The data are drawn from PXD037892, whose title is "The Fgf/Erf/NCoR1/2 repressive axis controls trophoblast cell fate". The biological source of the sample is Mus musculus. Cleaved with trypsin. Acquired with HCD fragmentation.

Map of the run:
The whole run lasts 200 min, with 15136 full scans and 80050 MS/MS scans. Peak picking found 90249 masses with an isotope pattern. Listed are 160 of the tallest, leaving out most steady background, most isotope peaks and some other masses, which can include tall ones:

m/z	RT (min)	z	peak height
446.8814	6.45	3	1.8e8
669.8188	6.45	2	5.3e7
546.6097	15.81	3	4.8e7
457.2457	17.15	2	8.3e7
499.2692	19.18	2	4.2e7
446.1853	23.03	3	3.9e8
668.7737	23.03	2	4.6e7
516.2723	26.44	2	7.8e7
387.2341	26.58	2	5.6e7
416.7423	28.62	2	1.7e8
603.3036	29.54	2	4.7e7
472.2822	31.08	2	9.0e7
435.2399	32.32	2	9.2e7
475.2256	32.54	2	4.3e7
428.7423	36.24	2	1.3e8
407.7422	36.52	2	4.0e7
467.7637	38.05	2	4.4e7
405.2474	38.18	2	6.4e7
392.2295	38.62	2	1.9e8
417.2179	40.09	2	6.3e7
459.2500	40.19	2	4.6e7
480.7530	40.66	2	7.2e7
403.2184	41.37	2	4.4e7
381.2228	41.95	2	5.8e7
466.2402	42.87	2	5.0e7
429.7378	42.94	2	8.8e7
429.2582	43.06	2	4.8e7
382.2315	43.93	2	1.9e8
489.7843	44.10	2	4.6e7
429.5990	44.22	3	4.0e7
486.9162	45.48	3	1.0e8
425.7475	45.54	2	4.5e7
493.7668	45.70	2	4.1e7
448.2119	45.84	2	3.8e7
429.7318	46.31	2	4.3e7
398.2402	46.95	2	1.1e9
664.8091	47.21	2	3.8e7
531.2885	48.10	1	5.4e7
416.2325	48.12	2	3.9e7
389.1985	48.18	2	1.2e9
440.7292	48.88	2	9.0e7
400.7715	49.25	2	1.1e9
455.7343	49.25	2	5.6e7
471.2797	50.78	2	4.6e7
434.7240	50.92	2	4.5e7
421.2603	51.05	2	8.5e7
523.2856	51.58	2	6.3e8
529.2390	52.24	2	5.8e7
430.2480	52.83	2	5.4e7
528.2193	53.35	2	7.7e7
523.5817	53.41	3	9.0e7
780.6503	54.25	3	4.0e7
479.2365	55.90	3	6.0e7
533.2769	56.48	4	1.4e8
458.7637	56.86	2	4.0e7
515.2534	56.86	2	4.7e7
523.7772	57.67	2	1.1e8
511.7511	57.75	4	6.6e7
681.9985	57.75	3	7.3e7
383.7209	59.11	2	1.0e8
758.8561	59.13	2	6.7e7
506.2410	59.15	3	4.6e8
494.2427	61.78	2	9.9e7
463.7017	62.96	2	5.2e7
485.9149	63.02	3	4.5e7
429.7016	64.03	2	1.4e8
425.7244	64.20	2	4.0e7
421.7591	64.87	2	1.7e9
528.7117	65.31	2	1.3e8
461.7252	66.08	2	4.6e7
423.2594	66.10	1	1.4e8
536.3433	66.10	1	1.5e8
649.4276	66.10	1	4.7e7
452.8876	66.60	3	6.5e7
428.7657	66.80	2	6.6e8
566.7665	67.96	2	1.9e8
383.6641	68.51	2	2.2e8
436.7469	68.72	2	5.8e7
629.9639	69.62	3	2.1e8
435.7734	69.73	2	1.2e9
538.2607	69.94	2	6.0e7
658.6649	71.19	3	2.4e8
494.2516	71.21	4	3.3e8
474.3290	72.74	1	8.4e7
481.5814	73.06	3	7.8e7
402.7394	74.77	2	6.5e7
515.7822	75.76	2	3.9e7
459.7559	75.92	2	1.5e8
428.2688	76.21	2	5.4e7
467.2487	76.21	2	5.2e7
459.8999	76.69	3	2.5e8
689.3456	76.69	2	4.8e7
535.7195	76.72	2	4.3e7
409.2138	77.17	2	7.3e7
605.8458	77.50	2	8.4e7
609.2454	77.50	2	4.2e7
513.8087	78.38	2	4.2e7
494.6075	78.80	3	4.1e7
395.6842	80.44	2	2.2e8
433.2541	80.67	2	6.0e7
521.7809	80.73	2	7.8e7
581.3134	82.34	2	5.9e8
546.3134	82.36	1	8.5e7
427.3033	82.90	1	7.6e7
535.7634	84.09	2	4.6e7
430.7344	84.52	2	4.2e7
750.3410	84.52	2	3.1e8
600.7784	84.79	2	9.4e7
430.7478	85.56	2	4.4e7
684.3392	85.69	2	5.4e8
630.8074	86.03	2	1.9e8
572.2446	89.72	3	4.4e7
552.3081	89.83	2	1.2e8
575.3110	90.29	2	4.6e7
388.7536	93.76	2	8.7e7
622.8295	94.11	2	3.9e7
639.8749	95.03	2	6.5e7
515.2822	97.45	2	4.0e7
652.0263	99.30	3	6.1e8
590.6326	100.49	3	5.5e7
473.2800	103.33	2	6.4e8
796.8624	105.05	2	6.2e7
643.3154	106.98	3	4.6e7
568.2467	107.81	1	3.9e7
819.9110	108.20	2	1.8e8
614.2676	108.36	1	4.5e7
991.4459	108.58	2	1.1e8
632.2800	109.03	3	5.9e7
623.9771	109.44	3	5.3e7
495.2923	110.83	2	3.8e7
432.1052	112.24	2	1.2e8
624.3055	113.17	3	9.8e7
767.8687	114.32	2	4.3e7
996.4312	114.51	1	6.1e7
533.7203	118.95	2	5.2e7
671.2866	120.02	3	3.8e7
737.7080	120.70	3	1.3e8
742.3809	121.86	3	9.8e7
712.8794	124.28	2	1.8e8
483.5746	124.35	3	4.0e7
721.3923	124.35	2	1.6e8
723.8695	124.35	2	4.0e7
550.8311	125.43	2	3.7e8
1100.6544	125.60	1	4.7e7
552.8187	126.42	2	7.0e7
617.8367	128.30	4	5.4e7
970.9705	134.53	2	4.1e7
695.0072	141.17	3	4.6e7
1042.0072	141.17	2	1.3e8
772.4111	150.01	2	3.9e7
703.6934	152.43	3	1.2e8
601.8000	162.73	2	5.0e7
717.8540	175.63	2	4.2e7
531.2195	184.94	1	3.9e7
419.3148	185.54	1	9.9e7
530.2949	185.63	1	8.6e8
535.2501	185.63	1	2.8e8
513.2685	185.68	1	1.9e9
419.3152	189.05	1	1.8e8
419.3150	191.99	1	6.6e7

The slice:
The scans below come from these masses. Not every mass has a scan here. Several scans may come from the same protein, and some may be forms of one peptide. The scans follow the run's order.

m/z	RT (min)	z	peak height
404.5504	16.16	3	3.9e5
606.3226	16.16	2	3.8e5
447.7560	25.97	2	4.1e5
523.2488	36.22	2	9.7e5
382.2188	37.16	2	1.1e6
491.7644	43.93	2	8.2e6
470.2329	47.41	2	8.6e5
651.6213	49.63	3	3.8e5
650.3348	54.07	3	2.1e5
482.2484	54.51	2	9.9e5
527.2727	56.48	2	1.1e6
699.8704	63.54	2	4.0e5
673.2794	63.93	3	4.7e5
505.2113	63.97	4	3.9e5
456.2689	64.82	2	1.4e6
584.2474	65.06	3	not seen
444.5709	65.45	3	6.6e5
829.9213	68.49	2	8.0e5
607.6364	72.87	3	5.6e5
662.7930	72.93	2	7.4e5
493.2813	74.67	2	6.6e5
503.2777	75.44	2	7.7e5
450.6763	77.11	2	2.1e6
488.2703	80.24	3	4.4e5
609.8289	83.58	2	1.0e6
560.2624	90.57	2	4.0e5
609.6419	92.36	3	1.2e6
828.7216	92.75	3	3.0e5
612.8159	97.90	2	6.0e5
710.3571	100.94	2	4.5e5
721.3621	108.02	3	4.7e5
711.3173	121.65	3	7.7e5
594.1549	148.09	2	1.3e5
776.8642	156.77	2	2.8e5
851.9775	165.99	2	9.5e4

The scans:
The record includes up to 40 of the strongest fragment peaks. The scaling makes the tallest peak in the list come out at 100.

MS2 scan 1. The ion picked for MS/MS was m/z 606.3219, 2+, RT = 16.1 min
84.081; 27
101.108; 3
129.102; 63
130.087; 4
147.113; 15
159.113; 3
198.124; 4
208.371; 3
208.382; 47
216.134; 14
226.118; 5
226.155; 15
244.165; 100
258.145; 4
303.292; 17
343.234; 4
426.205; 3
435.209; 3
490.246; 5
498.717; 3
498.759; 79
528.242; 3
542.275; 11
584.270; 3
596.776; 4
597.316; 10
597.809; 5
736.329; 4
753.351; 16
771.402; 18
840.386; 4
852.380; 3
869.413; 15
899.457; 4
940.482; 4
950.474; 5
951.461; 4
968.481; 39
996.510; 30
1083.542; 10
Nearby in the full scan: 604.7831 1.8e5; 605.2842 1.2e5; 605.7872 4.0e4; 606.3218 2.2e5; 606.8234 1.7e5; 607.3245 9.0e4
Ions assigned: y1 (147.11); y2 (244.17); y3 (343.23); y7 (771.40); y8 (899.46); y9 (996.51); y9^2+ (498.76); y10 (1083.54); y10^2+ (542.28); b2 (216.13); b8 (869.41); b8^2+ (435.21); b9 (968.48); y1-H2O (129.10); y1-NH3 (130.09); y2-H2O (226.16); y9-NH3^2+ (490.25); b2-H2O (198.12); b8-NH3 (852.38); b8-H2O^2+ (426.21); b9-H2O (950.47); b9-NH3 (951.46); a1 (101.11); a9 (940.48); parent-H2O^2+ (597.32); parent-NH3^2+ (597.81); int(PQ) (226.12); immonium K-NH3 (84.08)
Possible identities: {"KSPQGQNEVPK": "99%"}
From: pre-rRNA 2'-O-ribose RNA methyltransferase FTSJ3 (Ftsj3, Q9DBE9)

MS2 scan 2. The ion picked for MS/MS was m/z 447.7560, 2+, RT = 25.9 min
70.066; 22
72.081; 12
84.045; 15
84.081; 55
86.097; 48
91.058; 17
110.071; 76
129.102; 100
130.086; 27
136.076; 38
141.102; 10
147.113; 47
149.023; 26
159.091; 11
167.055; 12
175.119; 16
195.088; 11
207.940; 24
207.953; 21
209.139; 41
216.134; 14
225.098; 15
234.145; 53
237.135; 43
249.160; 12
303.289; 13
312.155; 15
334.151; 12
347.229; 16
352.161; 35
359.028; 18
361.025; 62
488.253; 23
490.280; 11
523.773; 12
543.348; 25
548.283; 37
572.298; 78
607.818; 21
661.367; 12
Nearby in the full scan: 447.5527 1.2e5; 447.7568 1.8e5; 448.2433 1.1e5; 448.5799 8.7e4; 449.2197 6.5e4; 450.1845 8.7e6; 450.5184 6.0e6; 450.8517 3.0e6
Ions assigned: y1 (147.11); y2 (234.15); y3 (347.23); y5 (543.35); b2 (237.14); b3 (352.16); b5 (548.28); b6 (661.37); y1-H2O (129.10); y1-NH3 (130.09); y2-H2O (216.13); b3-H2O (334.15); a2 (209.14); int(VDP) (312.16); immonium P (70.07); immonium V (72.08); immonium K-NH3 (84.08); immonium L/I (86.10); immonium H (110.07)
Possible identities: {"HVDPVISK": "99%"}
From: Ensconsin (Map7, O88735)

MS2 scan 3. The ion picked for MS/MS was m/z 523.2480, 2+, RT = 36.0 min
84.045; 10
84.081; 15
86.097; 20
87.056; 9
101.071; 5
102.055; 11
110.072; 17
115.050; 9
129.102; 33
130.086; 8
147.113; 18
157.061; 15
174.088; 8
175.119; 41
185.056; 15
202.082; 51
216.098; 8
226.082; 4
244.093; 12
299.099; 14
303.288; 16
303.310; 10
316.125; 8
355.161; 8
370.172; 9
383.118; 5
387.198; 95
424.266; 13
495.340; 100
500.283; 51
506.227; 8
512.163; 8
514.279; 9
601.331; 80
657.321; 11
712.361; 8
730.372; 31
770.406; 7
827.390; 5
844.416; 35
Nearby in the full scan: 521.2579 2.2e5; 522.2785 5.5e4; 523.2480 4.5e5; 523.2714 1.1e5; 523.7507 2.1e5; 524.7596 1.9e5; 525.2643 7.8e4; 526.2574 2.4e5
Ions assigned: y1 (175.12); y3 (387.20); y4 (500.28); y5 (601.33); y6 (730.37); y7 (844.42); b2 (202.08); b3 (316.13); y3-NH3 (370.17); y6-H2O (712.36); y7-NH3 (827.39); b2-NH3 (185.06); b3-NH3 (299.10); a2 (174.09); int(NE-CO) (216.10); int(NE-H2O) (226.08); int(NE) (244.09); immonium E-H2O (84.05); immonium L/I (86.10); immonium N (87.06); immonium E (102.06)
Possible identities: {"SNNETLPDR": "99%"}
From: NEDD4-binding protein 2-like 2 (N4bp2, F8VQG7)

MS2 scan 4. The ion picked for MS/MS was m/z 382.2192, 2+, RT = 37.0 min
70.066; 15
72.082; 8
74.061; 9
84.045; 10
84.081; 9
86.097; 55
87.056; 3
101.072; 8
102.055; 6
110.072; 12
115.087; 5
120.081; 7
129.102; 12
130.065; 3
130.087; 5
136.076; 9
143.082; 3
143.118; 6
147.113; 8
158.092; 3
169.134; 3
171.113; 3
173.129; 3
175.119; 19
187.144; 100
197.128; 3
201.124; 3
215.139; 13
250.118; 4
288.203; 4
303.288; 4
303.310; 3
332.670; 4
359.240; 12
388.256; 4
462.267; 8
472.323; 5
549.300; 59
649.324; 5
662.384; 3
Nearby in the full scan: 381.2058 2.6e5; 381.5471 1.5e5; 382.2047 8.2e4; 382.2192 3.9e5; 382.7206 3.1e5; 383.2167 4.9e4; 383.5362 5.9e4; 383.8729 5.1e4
Ions assigned: y1 (175.12); y2 (288.20); y4 (462.27); y5 (549.30); y6 (662.38); b2 (215.14); y1-NH3 (158.09); b2-H2O (197.13); a1 (74.06); a2 (187.14); int(LS-CO) (173.13); int(LS) (201.12); immonium L/I (86.10)
Possible identities: {"TLSSSLR": "98%"}
From: NEDD4-binding protein 2-like 2 (N4bp2, F8VQG7)

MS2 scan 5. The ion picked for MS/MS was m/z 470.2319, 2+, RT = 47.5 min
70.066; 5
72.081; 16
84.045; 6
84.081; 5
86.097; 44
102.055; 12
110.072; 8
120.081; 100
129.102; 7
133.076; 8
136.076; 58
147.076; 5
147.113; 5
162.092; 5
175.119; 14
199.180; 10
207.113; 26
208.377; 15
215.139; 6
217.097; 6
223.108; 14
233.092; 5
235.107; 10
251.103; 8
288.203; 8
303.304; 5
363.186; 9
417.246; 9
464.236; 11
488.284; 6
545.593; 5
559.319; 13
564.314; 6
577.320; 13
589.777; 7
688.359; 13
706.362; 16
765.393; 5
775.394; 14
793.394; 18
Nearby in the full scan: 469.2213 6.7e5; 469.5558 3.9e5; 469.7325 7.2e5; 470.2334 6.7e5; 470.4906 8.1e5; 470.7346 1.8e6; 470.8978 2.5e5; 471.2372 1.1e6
Ions assigned: y1 (175.12); y2 (288.20); y3 (417.25); y4 (488.28); y5 (559.32); y6 (688.36); y7 (775.39); b2 (251.10); b2-H2O (233.09); a2 (223.11); immonium E-H2O (84.05); immonium L/I (86.10); immonium E (102.06); immonium Y (136.08)
Possible identities: {"YSEAAELR selected as M+1": "90%", "SSSNFIER": "5%"}
Different peptides fit this precursor.
From: PALM2-AKAP2 fusion protein (Pakap, O54931)
Probable co-eluting peptide: FSELTSEK, charge 2, m/z 470.74; its peaks: y1 (147.11); b2 (235.11); y3 (363.19); y4 (464.24); y5 (577.32); y6 (706.36); y7 (793.39)

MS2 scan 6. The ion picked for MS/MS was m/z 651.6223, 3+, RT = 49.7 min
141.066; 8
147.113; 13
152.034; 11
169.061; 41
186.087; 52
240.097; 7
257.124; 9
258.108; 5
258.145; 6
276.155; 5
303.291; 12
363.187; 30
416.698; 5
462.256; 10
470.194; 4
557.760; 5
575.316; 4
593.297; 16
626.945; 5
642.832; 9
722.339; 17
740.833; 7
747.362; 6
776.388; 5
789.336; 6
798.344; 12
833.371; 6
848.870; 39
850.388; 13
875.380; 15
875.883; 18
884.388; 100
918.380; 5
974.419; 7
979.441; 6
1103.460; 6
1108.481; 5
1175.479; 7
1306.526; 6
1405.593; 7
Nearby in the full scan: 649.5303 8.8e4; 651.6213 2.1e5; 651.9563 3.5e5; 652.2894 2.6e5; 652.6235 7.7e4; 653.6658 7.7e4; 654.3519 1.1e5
Ions assigned: y1 (147.11); y2 (276.16); y3 (363.19); y4 (462.26); y5 (593.30); y6 (722.34); y8 (979.44); y9 (1108.48); y12^2+ (740.83); y13^2+ (798.34); y14^2+ (848.87); y15^2+ (884.39); b2 (186.09); b3 (257.12); b9 (974.42); b10 (1103.46); y2-H2O (258.15); y7-NH3 (833.37); y7-H2O^2+ (416.70); y13-H2O^2+ (789.34); y15-H2O^2+ (875.38); y15-NH3^2+ (875.88); b2-NH3 (169.06); b3-NH3 (240.10); int(EQ) (258.11)
Possible identities: {"GQATDRSEEEQEMVSEK": "99%"}
From: NEDD4-binding protein 2-like 2 (N4bp2, F8VQG7)

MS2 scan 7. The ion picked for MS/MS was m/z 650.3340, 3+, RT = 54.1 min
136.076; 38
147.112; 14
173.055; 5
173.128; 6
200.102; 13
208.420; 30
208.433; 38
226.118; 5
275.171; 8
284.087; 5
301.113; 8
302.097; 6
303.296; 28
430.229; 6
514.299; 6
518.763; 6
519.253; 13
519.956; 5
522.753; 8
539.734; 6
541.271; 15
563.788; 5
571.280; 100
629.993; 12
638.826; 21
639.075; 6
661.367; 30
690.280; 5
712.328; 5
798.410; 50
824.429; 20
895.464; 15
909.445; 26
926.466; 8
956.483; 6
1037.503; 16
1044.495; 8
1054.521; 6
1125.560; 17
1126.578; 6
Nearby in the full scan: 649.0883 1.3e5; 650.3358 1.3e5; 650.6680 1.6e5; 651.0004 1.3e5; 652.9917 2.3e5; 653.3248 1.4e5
Ions assigned: y1 (147.11); y2 (275.17); y4 (541.27); y7 (798.41); y8 (926.47); y9 (1054.52); y10 (1125.56); b5 (514.30); b6 (661.37); b7 (824.43); b8 (895.46); y8-NH3 (909.45); y9-NH3 (1037.50); y9-H2O^2+ (518.76); y9-NH3^2+ (519.25); b2-NH3 (226.12); int(AQ) (200.10); immonium Y (136.08)
Possible identities: {"KNVATFYAQQGSLHEQK": "99%"}
From: NEDD4-binding protein 2-like 2 (N4bp2, F8VQG7)

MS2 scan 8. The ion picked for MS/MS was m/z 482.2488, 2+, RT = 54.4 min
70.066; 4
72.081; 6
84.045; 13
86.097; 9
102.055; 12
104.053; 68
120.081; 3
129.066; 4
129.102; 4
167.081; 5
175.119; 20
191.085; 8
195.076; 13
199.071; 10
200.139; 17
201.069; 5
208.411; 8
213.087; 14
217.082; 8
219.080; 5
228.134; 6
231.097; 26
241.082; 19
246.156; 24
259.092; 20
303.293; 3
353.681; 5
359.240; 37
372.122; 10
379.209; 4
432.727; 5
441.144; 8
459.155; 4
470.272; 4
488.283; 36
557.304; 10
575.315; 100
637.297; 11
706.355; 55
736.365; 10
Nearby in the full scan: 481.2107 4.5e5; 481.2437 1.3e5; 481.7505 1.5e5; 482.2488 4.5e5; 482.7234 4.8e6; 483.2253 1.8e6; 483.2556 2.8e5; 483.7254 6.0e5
Ions assigned: y1 (175.12); y5 (637.30); y6 (736.37); b2 (228.13); a2 (200.14); immonium V (72.08); immonium E-H2O (84.05); immonium L/I (86.10); immonium E (102.06); immonium M (104.05)
Possible identities: {"NLVMTETR": "90%"}
From: NEDD4-binding protein 2-like 2 (N4bp2, F8VQG7)
Probable co-eluting peptide: EEMSELAR, charge 2, m/z 482.72; its peaks: y2 (246.16); b2 (259.09); y3 (359.24); y4 (488.28); y5 (575.32); y6 (706.36)

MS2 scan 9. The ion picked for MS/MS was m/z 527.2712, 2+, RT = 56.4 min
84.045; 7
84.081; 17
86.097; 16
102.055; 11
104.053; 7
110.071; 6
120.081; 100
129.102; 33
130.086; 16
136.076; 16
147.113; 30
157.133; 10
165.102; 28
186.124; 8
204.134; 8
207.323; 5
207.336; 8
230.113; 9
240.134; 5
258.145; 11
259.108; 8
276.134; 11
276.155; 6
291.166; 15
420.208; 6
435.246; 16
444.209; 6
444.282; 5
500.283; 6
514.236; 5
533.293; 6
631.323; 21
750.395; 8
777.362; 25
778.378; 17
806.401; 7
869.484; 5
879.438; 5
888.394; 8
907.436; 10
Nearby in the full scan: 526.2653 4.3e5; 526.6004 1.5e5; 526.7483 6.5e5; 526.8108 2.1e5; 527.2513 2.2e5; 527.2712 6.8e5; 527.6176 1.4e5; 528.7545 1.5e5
Ions assigned: y1 (147.11); y2 (276.16); b4 (500.28); b5 (631.32); b7 (907.44); y1-H2O (129.10); y1-NH3 (130.09); y2-H2O (258.15); a7 (879.44); immonium E-H2O (84.05); immonium K-NH3 (84.08); immonium L/I (86.10); immonium E (102.06); immonium M (104.05); immonium F (120.08)
Possible identities: {"RETLMFEK": "98%"}
From: NEDD4-binding protein 2-like 2 (N4bp2, F8VQG7)

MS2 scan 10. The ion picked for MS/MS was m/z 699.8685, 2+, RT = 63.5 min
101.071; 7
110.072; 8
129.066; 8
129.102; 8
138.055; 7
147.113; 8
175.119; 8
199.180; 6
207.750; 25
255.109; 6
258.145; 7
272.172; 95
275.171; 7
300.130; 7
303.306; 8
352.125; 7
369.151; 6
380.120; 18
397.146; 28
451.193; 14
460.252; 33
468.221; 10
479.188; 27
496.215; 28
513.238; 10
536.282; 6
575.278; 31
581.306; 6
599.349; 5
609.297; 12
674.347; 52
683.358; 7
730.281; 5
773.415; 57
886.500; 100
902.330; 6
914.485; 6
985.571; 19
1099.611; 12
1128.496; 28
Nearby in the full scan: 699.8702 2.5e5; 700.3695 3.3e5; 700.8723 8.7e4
Ions assigned: y1 (147.11); y2 (275.17); y4 (460.25); y5 (575.28); y6 (674.35); y7 (773.42); y8 (886.50); y9 (985.57); y10 (1099.61); b2 (129.07); b4 (300.13); b6 (513.24); y1-H2O (129.10); y2-NH3 (258.15); b5-NH3 (397.15); b6-NH3 (496.22); b7-NH3 (609.30); a2 (101.07)
Possible identities: {"GAGNNVLVVDGQQK": "99%"}
From: Zinc finger MYM-type protein 2 (Zmym2, Q9CU65)

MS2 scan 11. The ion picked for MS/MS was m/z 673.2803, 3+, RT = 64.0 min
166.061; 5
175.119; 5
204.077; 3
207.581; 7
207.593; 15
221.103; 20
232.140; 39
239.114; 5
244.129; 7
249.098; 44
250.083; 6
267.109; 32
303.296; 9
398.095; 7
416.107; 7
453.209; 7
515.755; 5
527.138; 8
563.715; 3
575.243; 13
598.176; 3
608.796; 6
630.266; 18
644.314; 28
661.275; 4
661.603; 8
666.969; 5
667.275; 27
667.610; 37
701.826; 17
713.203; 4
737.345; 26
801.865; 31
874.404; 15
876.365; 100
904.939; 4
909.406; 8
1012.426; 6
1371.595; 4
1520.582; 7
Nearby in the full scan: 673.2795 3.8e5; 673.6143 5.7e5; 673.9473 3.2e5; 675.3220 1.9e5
Ions assigned: y1 (175.12); y2 (232.14); y10 (874.40); y11^2+ (515.76); y12^2+ (608.80); y13^2+ (644.31); y14^2+ (701.83); y15^2+ (737.35); y16^2+ (801.87); y17^2+ (876.37); y18^3+ (630.27); b2 (267.11); b3 (416.11); y6-NH3 (575.24); b2-H2O (249.10); b3-H2O (398.10); b4-H2O (527.14); b5-H2O (598.18); b6-H2O (713.20); b9-H2O^2+ (563.72); a2 (239.11); parent-H2O^3+ (667.28); parent-NH3^3+ (667.61)
Possible identities: {"EHC[Methylthio]EADAWRPAGGASSDGR": "99%"}
From: NEDD4-binding protein 2-like 2 (N4bp2, F8VQG7)

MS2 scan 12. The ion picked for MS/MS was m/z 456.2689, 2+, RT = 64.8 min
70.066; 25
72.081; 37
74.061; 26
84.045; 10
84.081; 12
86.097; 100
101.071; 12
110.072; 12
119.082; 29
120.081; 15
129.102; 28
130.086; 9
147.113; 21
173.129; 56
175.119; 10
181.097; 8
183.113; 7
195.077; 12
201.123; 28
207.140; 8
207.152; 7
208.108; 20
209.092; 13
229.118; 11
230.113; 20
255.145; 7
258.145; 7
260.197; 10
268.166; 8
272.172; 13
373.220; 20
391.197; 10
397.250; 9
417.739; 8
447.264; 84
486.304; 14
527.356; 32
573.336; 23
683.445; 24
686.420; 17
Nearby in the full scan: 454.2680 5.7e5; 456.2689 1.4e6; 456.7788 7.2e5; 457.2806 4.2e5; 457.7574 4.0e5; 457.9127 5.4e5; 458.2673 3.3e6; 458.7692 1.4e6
Ions assigned: y1 (175.12); y2 (272.17); y3 (373.22); y4 (486.30); y5 (573.34); y6 (686.42); y2-NH3 (255.15); b2-H2O (208.11); b2-NH3 (209.09); a1 (101.07); parent-H2O^2+ (447.26); int(LS-CO) (173.13); int(LS-H2O) (183.11); int(LS) (201.12); immonium P (70.07); immonium T (74.06); immonium Q-NH3 (84.05); immonium L/I (86.10)
Possible identities: {"QPLSLTPR": "99%"}
From: NEDD4-binding protein 2-like 2 (N4bp2, F8VQG7)

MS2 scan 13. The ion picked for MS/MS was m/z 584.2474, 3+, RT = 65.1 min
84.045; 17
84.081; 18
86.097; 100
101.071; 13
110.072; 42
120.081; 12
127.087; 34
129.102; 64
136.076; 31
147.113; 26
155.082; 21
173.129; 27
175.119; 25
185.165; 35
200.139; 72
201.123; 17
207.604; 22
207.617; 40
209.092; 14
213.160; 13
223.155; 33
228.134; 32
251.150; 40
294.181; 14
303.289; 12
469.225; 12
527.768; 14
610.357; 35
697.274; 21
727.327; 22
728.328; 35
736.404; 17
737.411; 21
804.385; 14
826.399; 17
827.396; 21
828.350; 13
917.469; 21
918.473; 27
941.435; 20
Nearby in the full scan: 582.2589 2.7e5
Ions assigned: y1 (175.12); y6 (697.27); b2 (155.08); a2 (127.09); immonium E-H2O (84.05); immonium L/I (86.10); immonium Q (101.07); immonium H (110.07); immonium Y (136.08)
Possible identities: {"GPENLHYDQGC[Methylthio]QTSR": "60%"}
From: Zinc finger MYM-type protein 2 (Zmym2, Q9CU65), if the peptide is right

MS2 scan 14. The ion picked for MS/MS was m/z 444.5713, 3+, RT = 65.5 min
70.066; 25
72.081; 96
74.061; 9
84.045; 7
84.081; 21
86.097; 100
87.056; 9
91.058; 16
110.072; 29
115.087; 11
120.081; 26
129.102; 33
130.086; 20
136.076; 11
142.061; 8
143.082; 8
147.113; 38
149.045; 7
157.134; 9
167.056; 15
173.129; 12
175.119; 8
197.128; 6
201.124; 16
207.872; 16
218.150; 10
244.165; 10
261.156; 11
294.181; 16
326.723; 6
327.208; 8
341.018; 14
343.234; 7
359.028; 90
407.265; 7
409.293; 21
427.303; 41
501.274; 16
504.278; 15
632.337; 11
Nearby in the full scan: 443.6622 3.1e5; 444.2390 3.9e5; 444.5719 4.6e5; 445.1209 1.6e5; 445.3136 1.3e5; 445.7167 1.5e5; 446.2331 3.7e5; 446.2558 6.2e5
Ions assigned: y1 (147.11); y1^2+ (74.06); y2 (294.18); y3 (407.27); y8^2+ (501.27); b2 (201.12); y1-H2O (129.10); y1-NH3 (130.09); a2 (173.13); immonium V (72.08); immonium E-H2O (84.05); immonium K-NH3 (84.08); immonium L/I (86.10); immonium N (87.06); immonium H (110.07); immonium F (120.08)
Possible identities: {"VTEHNETILFK selected as M+1": "50%"}
From: Supervillin (Svil, Q8K4L3), if the peptide is right

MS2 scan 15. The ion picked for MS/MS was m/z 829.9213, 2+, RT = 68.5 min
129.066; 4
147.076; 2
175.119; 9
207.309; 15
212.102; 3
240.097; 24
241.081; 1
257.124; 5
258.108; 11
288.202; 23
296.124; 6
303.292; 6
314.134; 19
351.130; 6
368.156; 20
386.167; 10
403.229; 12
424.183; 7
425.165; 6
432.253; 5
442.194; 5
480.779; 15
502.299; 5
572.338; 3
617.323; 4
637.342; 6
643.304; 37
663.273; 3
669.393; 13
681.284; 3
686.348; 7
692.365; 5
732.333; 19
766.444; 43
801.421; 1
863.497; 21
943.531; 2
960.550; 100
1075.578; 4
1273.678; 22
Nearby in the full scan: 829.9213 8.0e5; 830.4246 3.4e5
Ions assigned: y5 (572.34); y6 (669.39); y7 (766.44); y8 (863.50); y8^2+ (432.25); y9 (960.55); y9^2+ (480.78); y10 (1075.58); y12 (1273.68); y12^2+ (637.34); b2 (258.11); b3 (386.17); y9-NH3 (943.53); y13-H2O^2+ (692.37); b2-H2O (240.10); b2-NH3 (241.08); b3-H2O (368.16); b6-H2O (681.28); int(QQ) (257.12); int(PTD-H2O) (296.12); int(PTD) (314.13); int(QPTD) (442.19)
Possible identities: {"EQQPTDPPPPPTNLK": "99%"}
From: pre-rRNA 2'-O-ribose RNA methyltransferase FTSJ3 (Ftsj3, Q9DBE9)

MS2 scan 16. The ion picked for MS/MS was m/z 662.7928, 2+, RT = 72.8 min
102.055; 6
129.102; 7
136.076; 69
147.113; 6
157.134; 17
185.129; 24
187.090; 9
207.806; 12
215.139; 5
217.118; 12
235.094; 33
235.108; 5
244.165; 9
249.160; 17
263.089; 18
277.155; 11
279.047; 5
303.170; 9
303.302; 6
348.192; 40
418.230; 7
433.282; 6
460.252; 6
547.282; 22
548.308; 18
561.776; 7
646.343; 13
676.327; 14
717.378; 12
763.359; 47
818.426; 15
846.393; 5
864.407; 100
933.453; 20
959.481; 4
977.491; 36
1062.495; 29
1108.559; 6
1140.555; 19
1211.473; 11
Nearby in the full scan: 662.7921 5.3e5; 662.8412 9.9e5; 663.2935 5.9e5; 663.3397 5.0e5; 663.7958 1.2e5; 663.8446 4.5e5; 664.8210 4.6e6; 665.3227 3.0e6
Ions assigned: y1 (147.11); y2 (244.17); y4 (418.23); y6 (646.34); y7 (717.38); y8 (818.43); y9 (933.45); y10 (1062.50); b2 (263.09); y1-H2O (129.10); a2 (235.09); immonium E (102.06)
Possible identities: {"LC[Methylthio]EDTAVESSPK": "99%"}
From: NEDD4-binding protein 2-like 2 (N4bp2, F8VQG7)

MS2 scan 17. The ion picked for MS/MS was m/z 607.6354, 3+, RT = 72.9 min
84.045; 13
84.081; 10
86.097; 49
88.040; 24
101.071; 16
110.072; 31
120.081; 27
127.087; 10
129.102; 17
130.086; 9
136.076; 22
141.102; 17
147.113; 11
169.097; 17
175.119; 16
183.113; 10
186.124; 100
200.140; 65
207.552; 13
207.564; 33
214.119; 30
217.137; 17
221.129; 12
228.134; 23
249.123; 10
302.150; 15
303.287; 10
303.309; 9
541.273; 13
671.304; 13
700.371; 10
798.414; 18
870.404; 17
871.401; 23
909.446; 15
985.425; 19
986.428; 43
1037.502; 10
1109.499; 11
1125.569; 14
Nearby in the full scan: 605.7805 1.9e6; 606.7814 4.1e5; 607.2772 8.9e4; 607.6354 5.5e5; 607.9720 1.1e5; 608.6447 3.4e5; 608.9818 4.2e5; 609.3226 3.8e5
Compared with scan 7, the neutral mass is about 128.10 Da lighter. Shared peaks include that scan's y1, y4, y7 and y10.
Ions assigned: y1 (147.11); y4 (541.27); y7 (798.41); y10 (1125.57); b2 (214.12); y1-H2O (129.10); y1-NH3 (130.09); y8-NH3 (909.45); y9-NH3 (1037.50); a2 (186.12); int(TF-CO) (221.13); int(TF) (249.12); immonium E-H2O (84.05); immonium K-NH3 (84.08); immonium L/I (86.10); immonium Q (101.07); immonium H (110.07); immonium F (120.08); immonium Y (136.08)
Possible identities: {"NVATFYAQQGSLHEQK": "90%"}
From: NEDD4-binding protein 2-like 2 (N4bp2, F8VQG7)

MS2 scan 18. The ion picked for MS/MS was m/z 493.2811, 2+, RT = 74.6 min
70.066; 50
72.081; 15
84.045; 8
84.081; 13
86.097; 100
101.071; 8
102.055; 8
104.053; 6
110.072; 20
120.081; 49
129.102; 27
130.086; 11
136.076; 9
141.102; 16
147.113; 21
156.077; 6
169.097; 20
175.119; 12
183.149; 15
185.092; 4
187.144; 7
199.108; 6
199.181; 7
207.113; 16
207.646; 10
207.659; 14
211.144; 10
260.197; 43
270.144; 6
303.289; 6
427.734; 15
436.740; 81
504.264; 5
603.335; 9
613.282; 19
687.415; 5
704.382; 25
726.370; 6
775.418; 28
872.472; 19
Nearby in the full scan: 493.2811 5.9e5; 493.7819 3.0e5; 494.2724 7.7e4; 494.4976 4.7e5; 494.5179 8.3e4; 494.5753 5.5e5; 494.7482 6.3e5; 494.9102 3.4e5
Ions assigned: y1 (147.11); y2 (260.20); y4 (504.26); y5 (603.34); y6 (704.38); y7 (775.42); y8 (872.47); y8^2+ (436.74); b2 (211.14); b7 (726.37); y1-H2O (129.10); y1-NH3 (130.09); y8-H2O^2+ (427.73); a2 (183.15); int(PA-CO) (141.10); int(PA) (169.10); int(PAT) (270.14); int(PATVED) (613.28); immonium P (70.07); immonium V (72.08); immonium E-H2O (84.05); immonium K-NH3 (84.08); immonium L/I (86.10); immonium E (102.06)
Possible identities: {"IPATVEDLK": "99%"}
From: Zinc finger MYM-type protein 2 (Zmym2, Q9CU65)

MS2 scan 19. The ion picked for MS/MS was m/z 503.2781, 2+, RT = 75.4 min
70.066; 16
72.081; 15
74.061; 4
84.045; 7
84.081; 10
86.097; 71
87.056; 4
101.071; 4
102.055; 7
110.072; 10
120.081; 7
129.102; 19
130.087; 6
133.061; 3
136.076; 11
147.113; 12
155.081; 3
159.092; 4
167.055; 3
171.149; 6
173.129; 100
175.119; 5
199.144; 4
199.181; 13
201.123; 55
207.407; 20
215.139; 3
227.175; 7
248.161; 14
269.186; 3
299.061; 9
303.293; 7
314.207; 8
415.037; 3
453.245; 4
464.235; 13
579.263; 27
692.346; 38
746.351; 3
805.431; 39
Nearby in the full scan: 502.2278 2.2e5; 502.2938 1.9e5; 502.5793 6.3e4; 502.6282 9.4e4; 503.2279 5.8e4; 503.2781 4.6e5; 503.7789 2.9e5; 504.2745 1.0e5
Ions assigned: y1 (147.11); y2 (248.16); y4 (464.24); y5 (579.26); y6 (692.35); y7 (805.43); b2 (201.12); b3 (314.21); y1-H2O (129.10); y1-NH3 (130.09); a2 (173.13); int(LL-CO) (199.18); int(LL) (227.18); immonium T (74.06); immonium E-H2O (84.05); immonium K-NH3 (84.08); immonium L/I (86.10); immonium E (102.06)
Possible identities: {"SLLLDSETK": "99%"}
From: NEDD4-binding protein 2-like 2 (N4bp2, F8VQG7)

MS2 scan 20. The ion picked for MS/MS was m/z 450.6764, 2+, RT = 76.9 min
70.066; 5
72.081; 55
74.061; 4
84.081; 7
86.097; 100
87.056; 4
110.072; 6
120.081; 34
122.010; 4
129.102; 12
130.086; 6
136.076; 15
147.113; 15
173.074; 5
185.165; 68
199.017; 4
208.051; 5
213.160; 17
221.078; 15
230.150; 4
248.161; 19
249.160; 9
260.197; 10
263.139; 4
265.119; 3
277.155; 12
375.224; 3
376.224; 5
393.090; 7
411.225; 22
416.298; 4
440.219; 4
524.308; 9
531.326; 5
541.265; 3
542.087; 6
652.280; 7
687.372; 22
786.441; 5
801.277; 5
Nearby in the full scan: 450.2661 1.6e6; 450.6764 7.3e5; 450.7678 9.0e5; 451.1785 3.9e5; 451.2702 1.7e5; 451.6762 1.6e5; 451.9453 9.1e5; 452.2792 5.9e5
Ions assigned: y1 (147.11); y2 (260.20); y3 (375.22); y5 (652.28); y6 (801.28); y1-H2O (129.10); y1-NH3 (130.09); a2 (221.08); int(C[Methylthio]QD) (393.09); int(C[Methylthio]C[Methylthio]QD) (542.09); immonium V (72.08); immonium K-NH3 (84.08); immonium L/I (86.10)
Possible identities: {"VC[Methylthio]C[Methylthio]QDIK": "99%"}
From: pre-rRNA 2'-O-ribose RNA methyltransferase FTSJ3 (Ftsj3, Q9DBE9)

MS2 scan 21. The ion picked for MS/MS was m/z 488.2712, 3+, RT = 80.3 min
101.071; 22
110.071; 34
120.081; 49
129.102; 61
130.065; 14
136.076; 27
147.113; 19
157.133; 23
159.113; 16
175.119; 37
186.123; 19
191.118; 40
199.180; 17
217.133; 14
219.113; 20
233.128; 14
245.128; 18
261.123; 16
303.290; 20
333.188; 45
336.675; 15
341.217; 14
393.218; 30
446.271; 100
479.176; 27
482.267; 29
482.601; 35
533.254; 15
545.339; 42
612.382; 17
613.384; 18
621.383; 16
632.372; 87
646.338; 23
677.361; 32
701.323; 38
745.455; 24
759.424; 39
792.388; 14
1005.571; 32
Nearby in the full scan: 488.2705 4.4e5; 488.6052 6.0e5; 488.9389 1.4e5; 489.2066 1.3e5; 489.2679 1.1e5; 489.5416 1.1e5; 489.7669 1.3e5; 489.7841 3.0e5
Ions assigned: y1 (175.12); y3 (333.19); y4 (446.27); y5 (545.34); y6 (632.37); y7 (745.46); y9 (1005.57); b7-NH3 (701.32); a1 (101.07); parent-H2O^3+ (482.27); parent-NH3^3+ (482.60); int(GK) (186.12); int(PY-CO) (233.13); int(PY) (261.12); immonium Y (136.08)
Possible identities: {"QSGGKPYLSVITGR": "99%"}
From: NEDD4-binding protein 2-like 2 (N4bp2, F8VQG7)

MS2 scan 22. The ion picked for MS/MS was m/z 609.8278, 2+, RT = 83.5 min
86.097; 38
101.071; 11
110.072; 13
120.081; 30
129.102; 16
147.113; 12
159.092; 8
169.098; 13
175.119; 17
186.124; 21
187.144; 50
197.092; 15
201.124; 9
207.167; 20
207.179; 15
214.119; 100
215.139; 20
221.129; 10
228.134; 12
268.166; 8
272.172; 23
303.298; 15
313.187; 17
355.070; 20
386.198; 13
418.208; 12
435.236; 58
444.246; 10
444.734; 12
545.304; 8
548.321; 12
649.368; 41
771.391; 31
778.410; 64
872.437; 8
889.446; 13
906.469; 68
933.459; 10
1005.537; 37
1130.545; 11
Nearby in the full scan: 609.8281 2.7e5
Ions assigned: y1 (175.12); y3 (435.24); y4 (548.32); y5 (649.37); y6 (778.41); y7 (906.47); y8 (1005.54); b2 (214.12); b3 (313.19); y3-NH3 (418.21); y7-NH3 (889.45); y7-H2O^2+ (444.73); b2-NH3 (197.09); a2 (186.12); int(TI-CO) (187.14); int(TI) (215.14); int(VQ) (228.13); immonium L/I (86.10); immonium Q (101.07)
Possible identities: {"VNVQETIPYR": "99%"}
From: NEDD4-binding protein 2-like 2 (N4bp2, F8VQG7)

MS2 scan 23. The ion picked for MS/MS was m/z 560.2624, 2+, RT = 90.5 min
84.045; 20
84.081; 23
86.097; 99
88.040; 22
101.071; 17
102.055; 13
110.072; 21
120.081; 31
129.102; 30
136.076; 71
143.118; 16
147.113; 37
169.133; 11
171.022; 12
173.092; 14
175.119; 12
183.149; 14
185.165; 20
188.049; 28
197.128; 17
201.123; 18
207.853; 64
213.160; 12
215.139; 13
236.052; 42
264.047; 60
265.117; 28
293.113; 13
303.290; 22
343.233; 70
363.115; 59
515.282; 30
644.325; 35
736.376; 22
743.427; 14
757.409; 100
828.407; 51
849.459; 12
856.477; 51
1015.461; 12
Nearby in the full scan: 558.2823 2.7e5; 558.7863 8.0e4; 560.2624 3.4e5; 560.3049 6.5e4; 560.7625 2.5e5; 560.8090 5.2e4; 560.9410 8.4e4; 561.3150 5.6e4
Ions assigned: y1 (147.11); y3 (343.23); y5 (515.28); y6 (644.33); y7 (757.41); y8 (856.48); b2 (264.05); b3 (363.12); y1-H2O (129.10); a2 (236.05); int(PV-CO) (169.13); int(VL-CO) (185.17); int(PV) (197.13); int(VL) (213.16); immonium E-H2O (84.05); immonium K-NH3 (84.08); immonium L/I (86.10); immonium D (88.04); immonium E (102.06)
Possible identities: {"NC[Methylthio]VLEGDPVK": "99%"}
From: NEDD4-binding protein 2-like 2 (N4bp2, F8VQG7)

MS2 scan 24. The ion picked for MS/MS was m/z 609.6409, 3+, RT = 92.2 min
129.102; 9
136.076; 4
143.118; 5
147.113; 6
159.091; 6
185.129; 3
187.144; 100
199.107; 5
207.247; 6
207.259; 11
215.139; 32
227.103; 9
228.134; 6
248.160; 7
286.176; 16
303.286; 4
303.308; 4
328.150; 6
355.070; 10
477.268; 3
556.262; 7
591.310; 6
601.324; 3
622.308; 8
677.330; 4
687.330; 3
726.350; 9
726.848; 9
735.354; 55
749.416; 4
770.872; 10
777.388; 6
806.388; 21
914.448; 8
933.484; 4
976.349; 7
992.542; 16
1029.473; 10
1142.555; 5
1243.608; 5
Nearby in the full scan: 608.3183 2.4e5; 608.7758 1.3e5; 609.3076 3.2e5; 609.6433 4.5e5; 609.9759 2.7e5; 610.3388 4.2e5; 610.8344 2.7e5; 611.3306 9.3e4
Ions assigned: y1 (147.11); y2 (248.16); y4 (477.27); y5 (591.31); y6 (777.39); y7 (914.45); y8 (1029.47); y9 (1142.56); y10 (1243.61); y10^2+ (622.31); y12^2+ (735.35); y13^2+ (770.87); y14^2+ (806.39); b2 (215.14); b3 (286.18); y1-H2O (129.10); y12-H2O^2+ (726.35); y12-NH3^2+ (726.85); a2 (187.14); int(LA) (185.13); int(PE-CO) (199.11); int(PE) (227.10); int(PET) (328.15); int(PETLD) (556.26); immonium W (159.09)
Possible identities: {"TLAAPETLDHWNTQTK selected as M+1": "99%"}
From: NEDD4-binding protein 2-like 2 (N4bp2, F8VQG7)

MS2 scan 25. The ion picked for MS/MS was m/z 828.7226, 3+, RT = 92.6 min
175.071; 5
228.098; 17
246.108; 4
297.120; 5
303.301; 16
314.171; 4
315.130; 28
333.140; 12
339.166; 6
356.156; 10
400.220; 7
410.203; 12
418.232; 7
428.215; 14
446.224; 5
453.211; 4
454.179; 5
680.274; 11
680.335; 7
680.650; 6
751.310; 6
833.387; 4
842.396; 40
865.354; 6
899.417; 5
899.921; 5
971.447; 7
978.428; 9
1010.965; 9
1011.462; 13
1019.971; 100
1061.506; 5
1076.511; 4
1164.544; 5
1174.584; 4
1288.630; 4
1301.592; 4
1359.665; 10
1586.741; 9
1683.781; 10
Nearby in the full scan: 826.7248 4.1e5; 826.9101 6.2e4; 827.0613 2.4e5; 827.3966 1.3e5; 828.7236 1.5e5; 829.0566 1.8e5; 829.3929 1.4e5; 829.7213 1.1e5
Ions assigned: y4 (454.18); y6 (680.27); y7 (751.31); y8 (865.35); y11 (1164.54); y12 (1301.59); y15 (1586.74); y16 (1683.78); y16^2+ (842.40); y17^2+ (899.42); y19^2+ (971.45); y20^2+ (1019.97); y21^2+ (1076.51); b2 (175.07); b3 (246.11); b4 (333.14); b5 (446.22); y16-H2O^2+ (833.39); y20-H2O^2+ (1010.97); y20-NH3^2+ (1011.46); b3-H2O (228.10); b4-H2O (315.13); b5-H2O (428.22); a5 (418.23); int(PGSN) (356.16); int(NPPT) (410.20); int(PGSNP) (453.21); y17^2+ iso1 (899.92)
Possible identities: {"SSASLPGSNPPTSHSVLNAPESC[Methylthio]AK": "99%"}
From: NEDD4-binding protein 2-like 2 (N4bp2, F8VQG7)

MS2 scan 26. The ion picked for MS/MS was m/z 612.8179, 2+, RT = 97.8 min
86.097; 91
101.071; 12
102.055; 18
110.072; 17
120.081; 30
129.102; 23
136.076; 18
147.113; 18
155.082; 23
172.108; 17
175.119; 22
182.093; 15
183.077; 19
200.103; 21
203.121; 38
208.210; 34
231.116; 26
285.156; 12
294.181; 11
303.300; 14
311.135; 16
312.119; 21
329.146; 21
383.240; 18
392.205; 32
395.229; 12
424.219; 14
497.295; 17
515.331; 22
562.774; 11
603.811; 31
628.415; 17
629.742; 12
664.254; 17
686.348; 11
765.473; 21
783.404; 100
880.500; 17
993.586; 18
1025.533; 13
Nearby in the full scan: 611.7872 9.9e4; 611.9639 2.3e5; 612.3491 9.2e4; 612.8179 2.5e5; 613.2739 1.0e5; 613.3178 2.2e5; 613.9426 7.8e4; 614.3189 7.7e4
Ions assigned: y1 (147.11); y2 (294.18); y3 (395.23); y6 (686.35); y7 (783.40); y7^2+ (392.21); y9 (1025.53); b2 (200.10); b3 (329.15); y1-H2O (129.10); b2-H2O (182.09); b2-NH3 (183.08); b3-H2O (311.14); b3-NH3 (312.12); b4-H2O (424.22); a1 (101.07); a2 (172.11); parent-H2O^2+ (603.81); int(PG) (155.08); immonium L/I (86.10); immonium E (102.06); immonium F (120.08); immonium Y (136.08)
Possible identities: {"QAELPGAYTFK": "99%"}
From: NEDD4-binding protein 2-like 2 (N4bp2, F8VQG7)

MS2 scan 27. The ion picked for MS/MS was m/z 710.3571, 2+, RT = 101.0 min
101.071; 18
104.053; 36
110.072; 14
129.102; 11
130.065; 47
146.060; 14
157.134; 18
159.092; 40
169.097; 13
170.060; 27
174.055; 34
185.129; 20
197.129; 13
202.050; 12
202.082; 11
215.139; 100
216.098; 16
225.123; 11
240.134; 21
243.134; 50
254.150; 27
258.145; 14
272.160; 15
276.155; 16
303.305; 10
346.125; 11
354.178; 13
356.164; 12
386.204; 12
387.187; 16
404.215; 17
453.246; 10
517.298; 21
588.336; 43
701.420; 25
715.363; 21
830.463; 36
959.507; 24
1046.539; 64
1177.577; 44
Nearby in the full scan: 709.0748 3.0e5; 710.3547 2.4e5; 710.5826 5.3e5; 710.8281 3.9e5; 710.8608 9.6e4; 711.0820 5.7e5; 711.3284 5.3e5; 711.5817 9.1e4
Ions assigned: y2 (276.16); y3 (404.22); y4 (517.30); y5 (588.34); y6 (701.42); y7 (830.46); y8 (959.51); y9 (1046.54); y10 (1177.58); b2 (243.13); y1-H2O (129.10); y2-H2O (258.15); y3-H2O (386.20); y3-NH3 (387.19); b2-H2O (225.12); b3-H2O (356.16); a2 (215.14); int(IA-CO) (157.13); int(IA) (185.13); int(SEE) (346.13); immonium Q (101.07); immonium M (104.05)
Possible identities: {"EIMSEEIALQEK": "99%"}
From: NEDD4-binding protein 2-like 2 (N4bp2, F8VQG7)

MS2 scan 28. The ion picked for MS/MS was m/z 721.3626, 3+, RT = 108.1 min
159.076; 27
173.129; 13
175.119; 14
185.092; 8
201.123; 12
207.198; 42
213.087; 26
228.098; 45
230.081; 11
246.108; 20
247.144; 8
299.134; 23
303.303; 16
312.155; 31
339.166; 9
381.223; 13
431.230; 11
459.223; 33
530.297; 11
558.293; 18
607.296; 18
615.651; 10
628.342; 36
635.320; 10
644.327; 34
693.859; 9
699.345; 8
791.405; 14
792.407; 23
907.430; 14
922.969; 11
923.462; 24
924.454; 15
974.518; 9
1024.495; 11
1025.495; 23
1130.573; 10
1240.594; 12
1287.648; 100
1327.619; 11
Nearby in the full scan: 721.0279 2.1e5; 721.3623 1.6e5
Ions assigned: y3 (381.22); y8 (974.52); y11 (1287.65); y11^2+ (644.33); y12^2+ (693.86); y16^2+ (922.97); b2 (159.08); b3 (246.11); y11-H2O^2+ (635.32); b3-H2O (228.10); b4-H2O (299.13); int(PDV) (312.16); int(FVPS) (431.23); int(PDVF) (459.22); int(PDVFV) (558.29)
Possible identities: {"SASAPDVFVPSEGFNFKPHK selected as M+1": "90%"}
From: NEDD4-binding protein 2-like 2 (N4bp2, F8VQG7)

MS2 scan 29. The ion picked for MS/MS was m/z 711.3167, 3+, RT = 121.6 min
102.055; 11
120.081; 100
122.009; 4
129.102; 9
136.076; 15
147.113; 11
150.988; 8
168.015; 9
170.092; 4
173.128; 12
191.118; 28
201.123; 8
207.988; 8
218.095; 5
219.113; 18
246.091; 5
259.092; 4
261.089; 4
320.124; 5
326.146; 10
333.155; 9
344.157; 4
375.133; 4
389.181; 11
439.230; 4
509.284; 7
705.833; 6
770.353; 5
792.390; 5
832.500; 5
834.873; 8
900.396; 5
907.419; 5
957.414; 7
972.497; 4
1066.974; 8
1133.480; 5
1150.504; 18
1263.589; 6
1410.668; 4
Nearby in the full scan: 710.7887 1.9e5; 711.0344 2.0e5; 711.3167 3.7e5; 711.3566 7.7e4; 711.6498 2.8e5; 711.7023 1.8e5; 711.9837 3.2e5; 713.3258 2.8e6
Ions assigned: y1 (147.11); y6 (792.39); y7 (907.42); y9 (1150.50); y10 (1263.59); y11 (1410.67); y11^2+ (705.83); y12^2+ (770.35); y13^2+ (834.87); y14^2+ (900.40); y15^2+ (957.41); b2 (219.11); b3 (333.16); y1-H2O (129.10); y3-H2O (389.18); y9-NH3 (1133.48); a2 (191.12); int(NM-CO) (218.10); int(NM) (246.09); int(EE) (259.09); int(ME) (261.09); int(NME) (375.13); immonium E (102.06); immonium F (120.08)
Possible identities: {"FANMEEFINEDKQEMEK": "99%"}
From: NEDD4-binding protein 2-like 2 (N4bp2, F8VQG7)

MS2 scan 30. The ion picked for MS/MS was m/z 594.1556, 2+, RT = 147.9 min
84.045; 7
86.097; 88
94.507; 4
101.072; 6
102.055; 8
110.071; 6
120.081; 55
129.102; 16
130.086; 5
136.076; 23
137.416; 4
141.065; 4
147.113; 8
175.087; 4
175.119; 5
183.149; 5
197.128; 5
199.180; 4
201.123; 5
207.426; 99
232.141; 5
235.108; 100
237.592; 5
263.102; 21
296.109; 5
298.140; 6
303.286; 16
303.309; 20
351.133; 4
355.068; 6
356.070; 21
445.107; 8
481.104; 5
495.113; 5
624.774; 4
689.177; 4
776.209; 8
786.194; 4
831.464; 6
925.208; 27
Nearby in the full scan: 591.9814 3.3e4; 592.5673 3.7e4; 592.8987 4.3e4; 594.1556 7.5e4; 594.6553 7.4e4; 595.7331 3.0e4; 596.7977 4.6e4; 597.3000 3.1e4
Ions assigned: y1 (147.11); y2 (296.11); y3 (445.11); y5 (689.18); y6 (776.21); y7 (925.21); b2 (263.10); y1-H2O (129.10); y1-NH3 (130.09); a2 (235.11); int(C[Methylthio]SED) (481.10); immonium E-H2O (84.05); immonium E (102.06); immonium F (120.08)
Possible identities: {"DFC[Methylthio]SEDC[Methylthio]C[Methylthio]K": "99%"}
From: Zinc finger MYM-type protein 2 (Zmym2, Q9CU65)

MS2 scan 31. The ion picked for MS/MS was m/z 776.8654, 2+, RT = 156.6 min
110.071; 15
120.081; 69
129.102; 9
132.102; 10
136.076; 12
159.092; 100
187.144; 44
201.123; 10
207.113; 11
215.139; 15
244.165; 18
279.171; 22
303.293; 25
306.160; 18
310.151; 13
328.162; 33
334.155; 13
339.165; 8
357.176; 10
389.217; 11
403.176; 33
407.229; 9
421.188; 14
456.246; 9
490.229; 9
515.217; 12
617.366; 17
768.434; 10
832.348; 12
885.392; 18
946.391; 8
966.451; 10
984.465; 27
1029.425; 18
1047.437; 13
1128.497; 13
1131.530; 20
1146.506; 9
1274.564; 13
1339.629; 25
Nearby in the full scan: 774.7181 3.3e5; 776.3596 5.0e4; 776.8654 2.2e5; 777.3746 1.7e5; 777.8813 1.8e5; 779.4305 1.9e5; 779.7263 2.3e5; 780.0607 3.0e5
Ions assigned: y1 (132.10); y2 (279.17); y3 (407.23); b7 (832.35); b8 (946.39); b9 (1047.44); b10 (1146.51); b11 (1274.56); y3-H2O (389.22); b9-H2O (1029.43); b9-H2O^2+ (515.22); b10-H2O (1128.50); int(LEN-H2O) (339.17); int(LEN) (357.18); immonium H (110.07); immonium F (120.08); immonium Y (136.08)
Possible identities: {"DHSYSLENTVQFL": "99%"}
From: NEDD4-binding protein 2-like 2 (N4bp2, F8VQG7)

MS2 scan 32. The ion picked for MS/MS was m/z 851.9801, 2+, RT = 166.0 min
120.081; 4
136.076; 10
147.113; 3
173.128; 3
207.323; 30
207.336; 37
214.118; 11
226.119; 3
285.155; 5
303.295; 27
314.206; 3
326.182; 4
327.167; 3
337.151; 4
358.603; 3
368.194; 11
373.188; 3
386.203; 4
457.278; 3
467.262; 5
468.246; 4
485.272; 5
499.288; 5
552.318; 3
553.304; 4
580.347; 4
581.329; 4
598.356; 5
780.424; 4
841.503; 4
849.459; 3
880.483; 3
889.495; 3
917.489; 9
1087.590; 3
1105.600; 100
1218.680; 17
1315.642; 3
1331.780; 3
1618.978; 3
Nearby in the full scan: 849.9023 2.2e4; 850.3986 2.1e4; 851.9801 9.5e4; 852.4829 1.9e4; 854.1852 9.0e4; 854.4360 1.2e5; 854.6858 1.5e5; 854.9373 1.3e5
Ions assigned: y3 (326.18); y8 (880.48); y10 (1105.60); y10^2+ (553.30); y11 (1218.68); b2 (214.12); b3 (285.16); b5 (485.27); b6 (598.36); y10-H2O (1087.59); b5-H2O (467.26); b5-NH3 (468.25); b6-H2O (580.35); b6-NH3 (581.33); a5 (457.28); int(PQ) (226.12); int(SLL) (314.21); int(NASL) (386.20); int(PQNVL) (552.32)
Possible identities: {"VNASLLPQNVLDLHGL": "90%"}
From: NEDD4-binding protein 2-like 2 (N4bp2, F8VQG7)

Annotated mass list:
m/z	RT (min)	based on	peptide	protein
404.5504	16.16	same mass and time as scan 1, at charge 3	KSPQGQNEVPK	Ftsj3
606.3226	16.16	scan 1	KSPQGQNEVPK	Ftsj3
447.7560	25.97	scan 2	HVDPVISK	Map7
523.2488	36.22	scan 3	SNNETLPDR	N4bp2
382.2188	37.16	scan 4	TLSSSLR	N4bp2
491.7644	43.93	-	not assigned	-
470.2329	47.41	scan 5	YSEAAELR selected as M+1	Pakap
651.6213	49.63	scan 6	GQATDRSEEEQEMVSEK	N4bp2
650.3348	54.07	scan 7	KNVATFYAQQGSLHEQK	N4bp2
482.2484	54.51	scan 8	NLVMTETR	N4bp2
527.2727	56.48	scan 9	RETLMFEK	N4bp2
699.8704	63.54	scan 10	GAGNNVLVVDGQQK	Zmym2
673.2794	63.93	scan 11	EHC[Methylthio]EADAWRPAGGASSDGR	N4bp2
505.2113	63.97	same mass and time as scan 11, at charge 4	EHC[Methylthio]EADAWRPAGGASSDGR	N4bp2
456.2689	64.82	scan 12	QPLSLTPR	N4bp2
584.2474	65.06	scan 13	GPENLHYDQGC[Methylthio]QTSR (uncertain)	Zmym2, if the peptide is right
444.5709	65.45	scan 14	VTEHNETILFK selected as M+1 (only a guess)	Svil, if the peptide is right
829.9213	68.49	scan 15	EQQPTDPPPPPTNLK	Ftsj3
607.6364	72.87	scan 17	NVATFYAQQGSLHEQK	N4bp2
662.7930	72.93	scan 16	LC[Methylthio]EDTAVESSPK	N4bp2
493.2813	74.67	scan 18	IPATVEDLK	Zmym2
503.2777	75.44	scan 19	SLLLDSETK	N4bp2
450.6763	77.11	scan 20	VC[Methylthio]C[Methylthio]QDIK	Ftsj3
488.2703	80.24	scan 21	QSGGKPYLSVITGR	N4bp2
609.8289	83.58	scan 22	VNVQETIPYR	N4bp2
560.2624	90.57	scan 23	NC[Methylthio]VLEGDPVK	N4bp2
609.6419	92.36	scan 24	TLAAPETLDHWNTQTK selected as M+1	N4bp2
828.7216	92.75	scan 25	SSASLPGSNPPTSHSVLNAPESC[Methylthio]AK	N4bp2
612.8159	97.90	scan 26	QAELPGAYTFK	N4bp2
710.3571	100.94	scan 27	EIMSEEIALQEK	N4bp2
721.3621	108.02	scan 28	SASAPDVFVPSEGFNFKPHK selected as M+1	N4bp2
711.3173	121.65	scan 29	FANMEEFINEDKQEMEK	N4bp2
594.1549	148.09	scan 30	DFC[Methylthio]SEDC[Methylthio]C[Methylthio]K	Zmym2
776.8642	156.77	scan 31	DHSYSLENTVQFL	N4bp2
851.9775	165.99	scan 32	VNASLLPQNVLDLHGL	N4bp2

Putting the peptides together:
- Scans 1, 15 and 20: 3 peptides of pre-rRNA 2'-O-ribose RNA methyltransferase FTSJ3 (Ftsj3, Q9DBE9). These scans cover residues 292-298, 557-571 and 575-585 of its 838 residues.
- Scans 3, 4, 6, 7, 8, 9, 11, 12, 16, 17, 19, 21, 22, 23, 24, 25, 26, 27, 28, 29, 31 and 32: 22 peptides of NEDD4-binding protein 2-like 2 (N4bp2, F8VQG7). These scans cover residues 126-150, 233-252, 612-647, 851-857, 970-979, 1033-1053, 1140-1167, 1180-1187, 1236-1252, 1383-1398, 1404-1415, 1420-1427, 1456-1478, 1557-1573, 1589-1604 and 1626-1639 of its 1678 residues.
- Scans 10, 18 and 30: 3 peptides of Zinc finger MYM-type protein 2 (Zmym2, Q9CU65). These scans cover residues 477-490, 747-755 and 929-937 of its 1376 residues. Scan 13 may belong here too.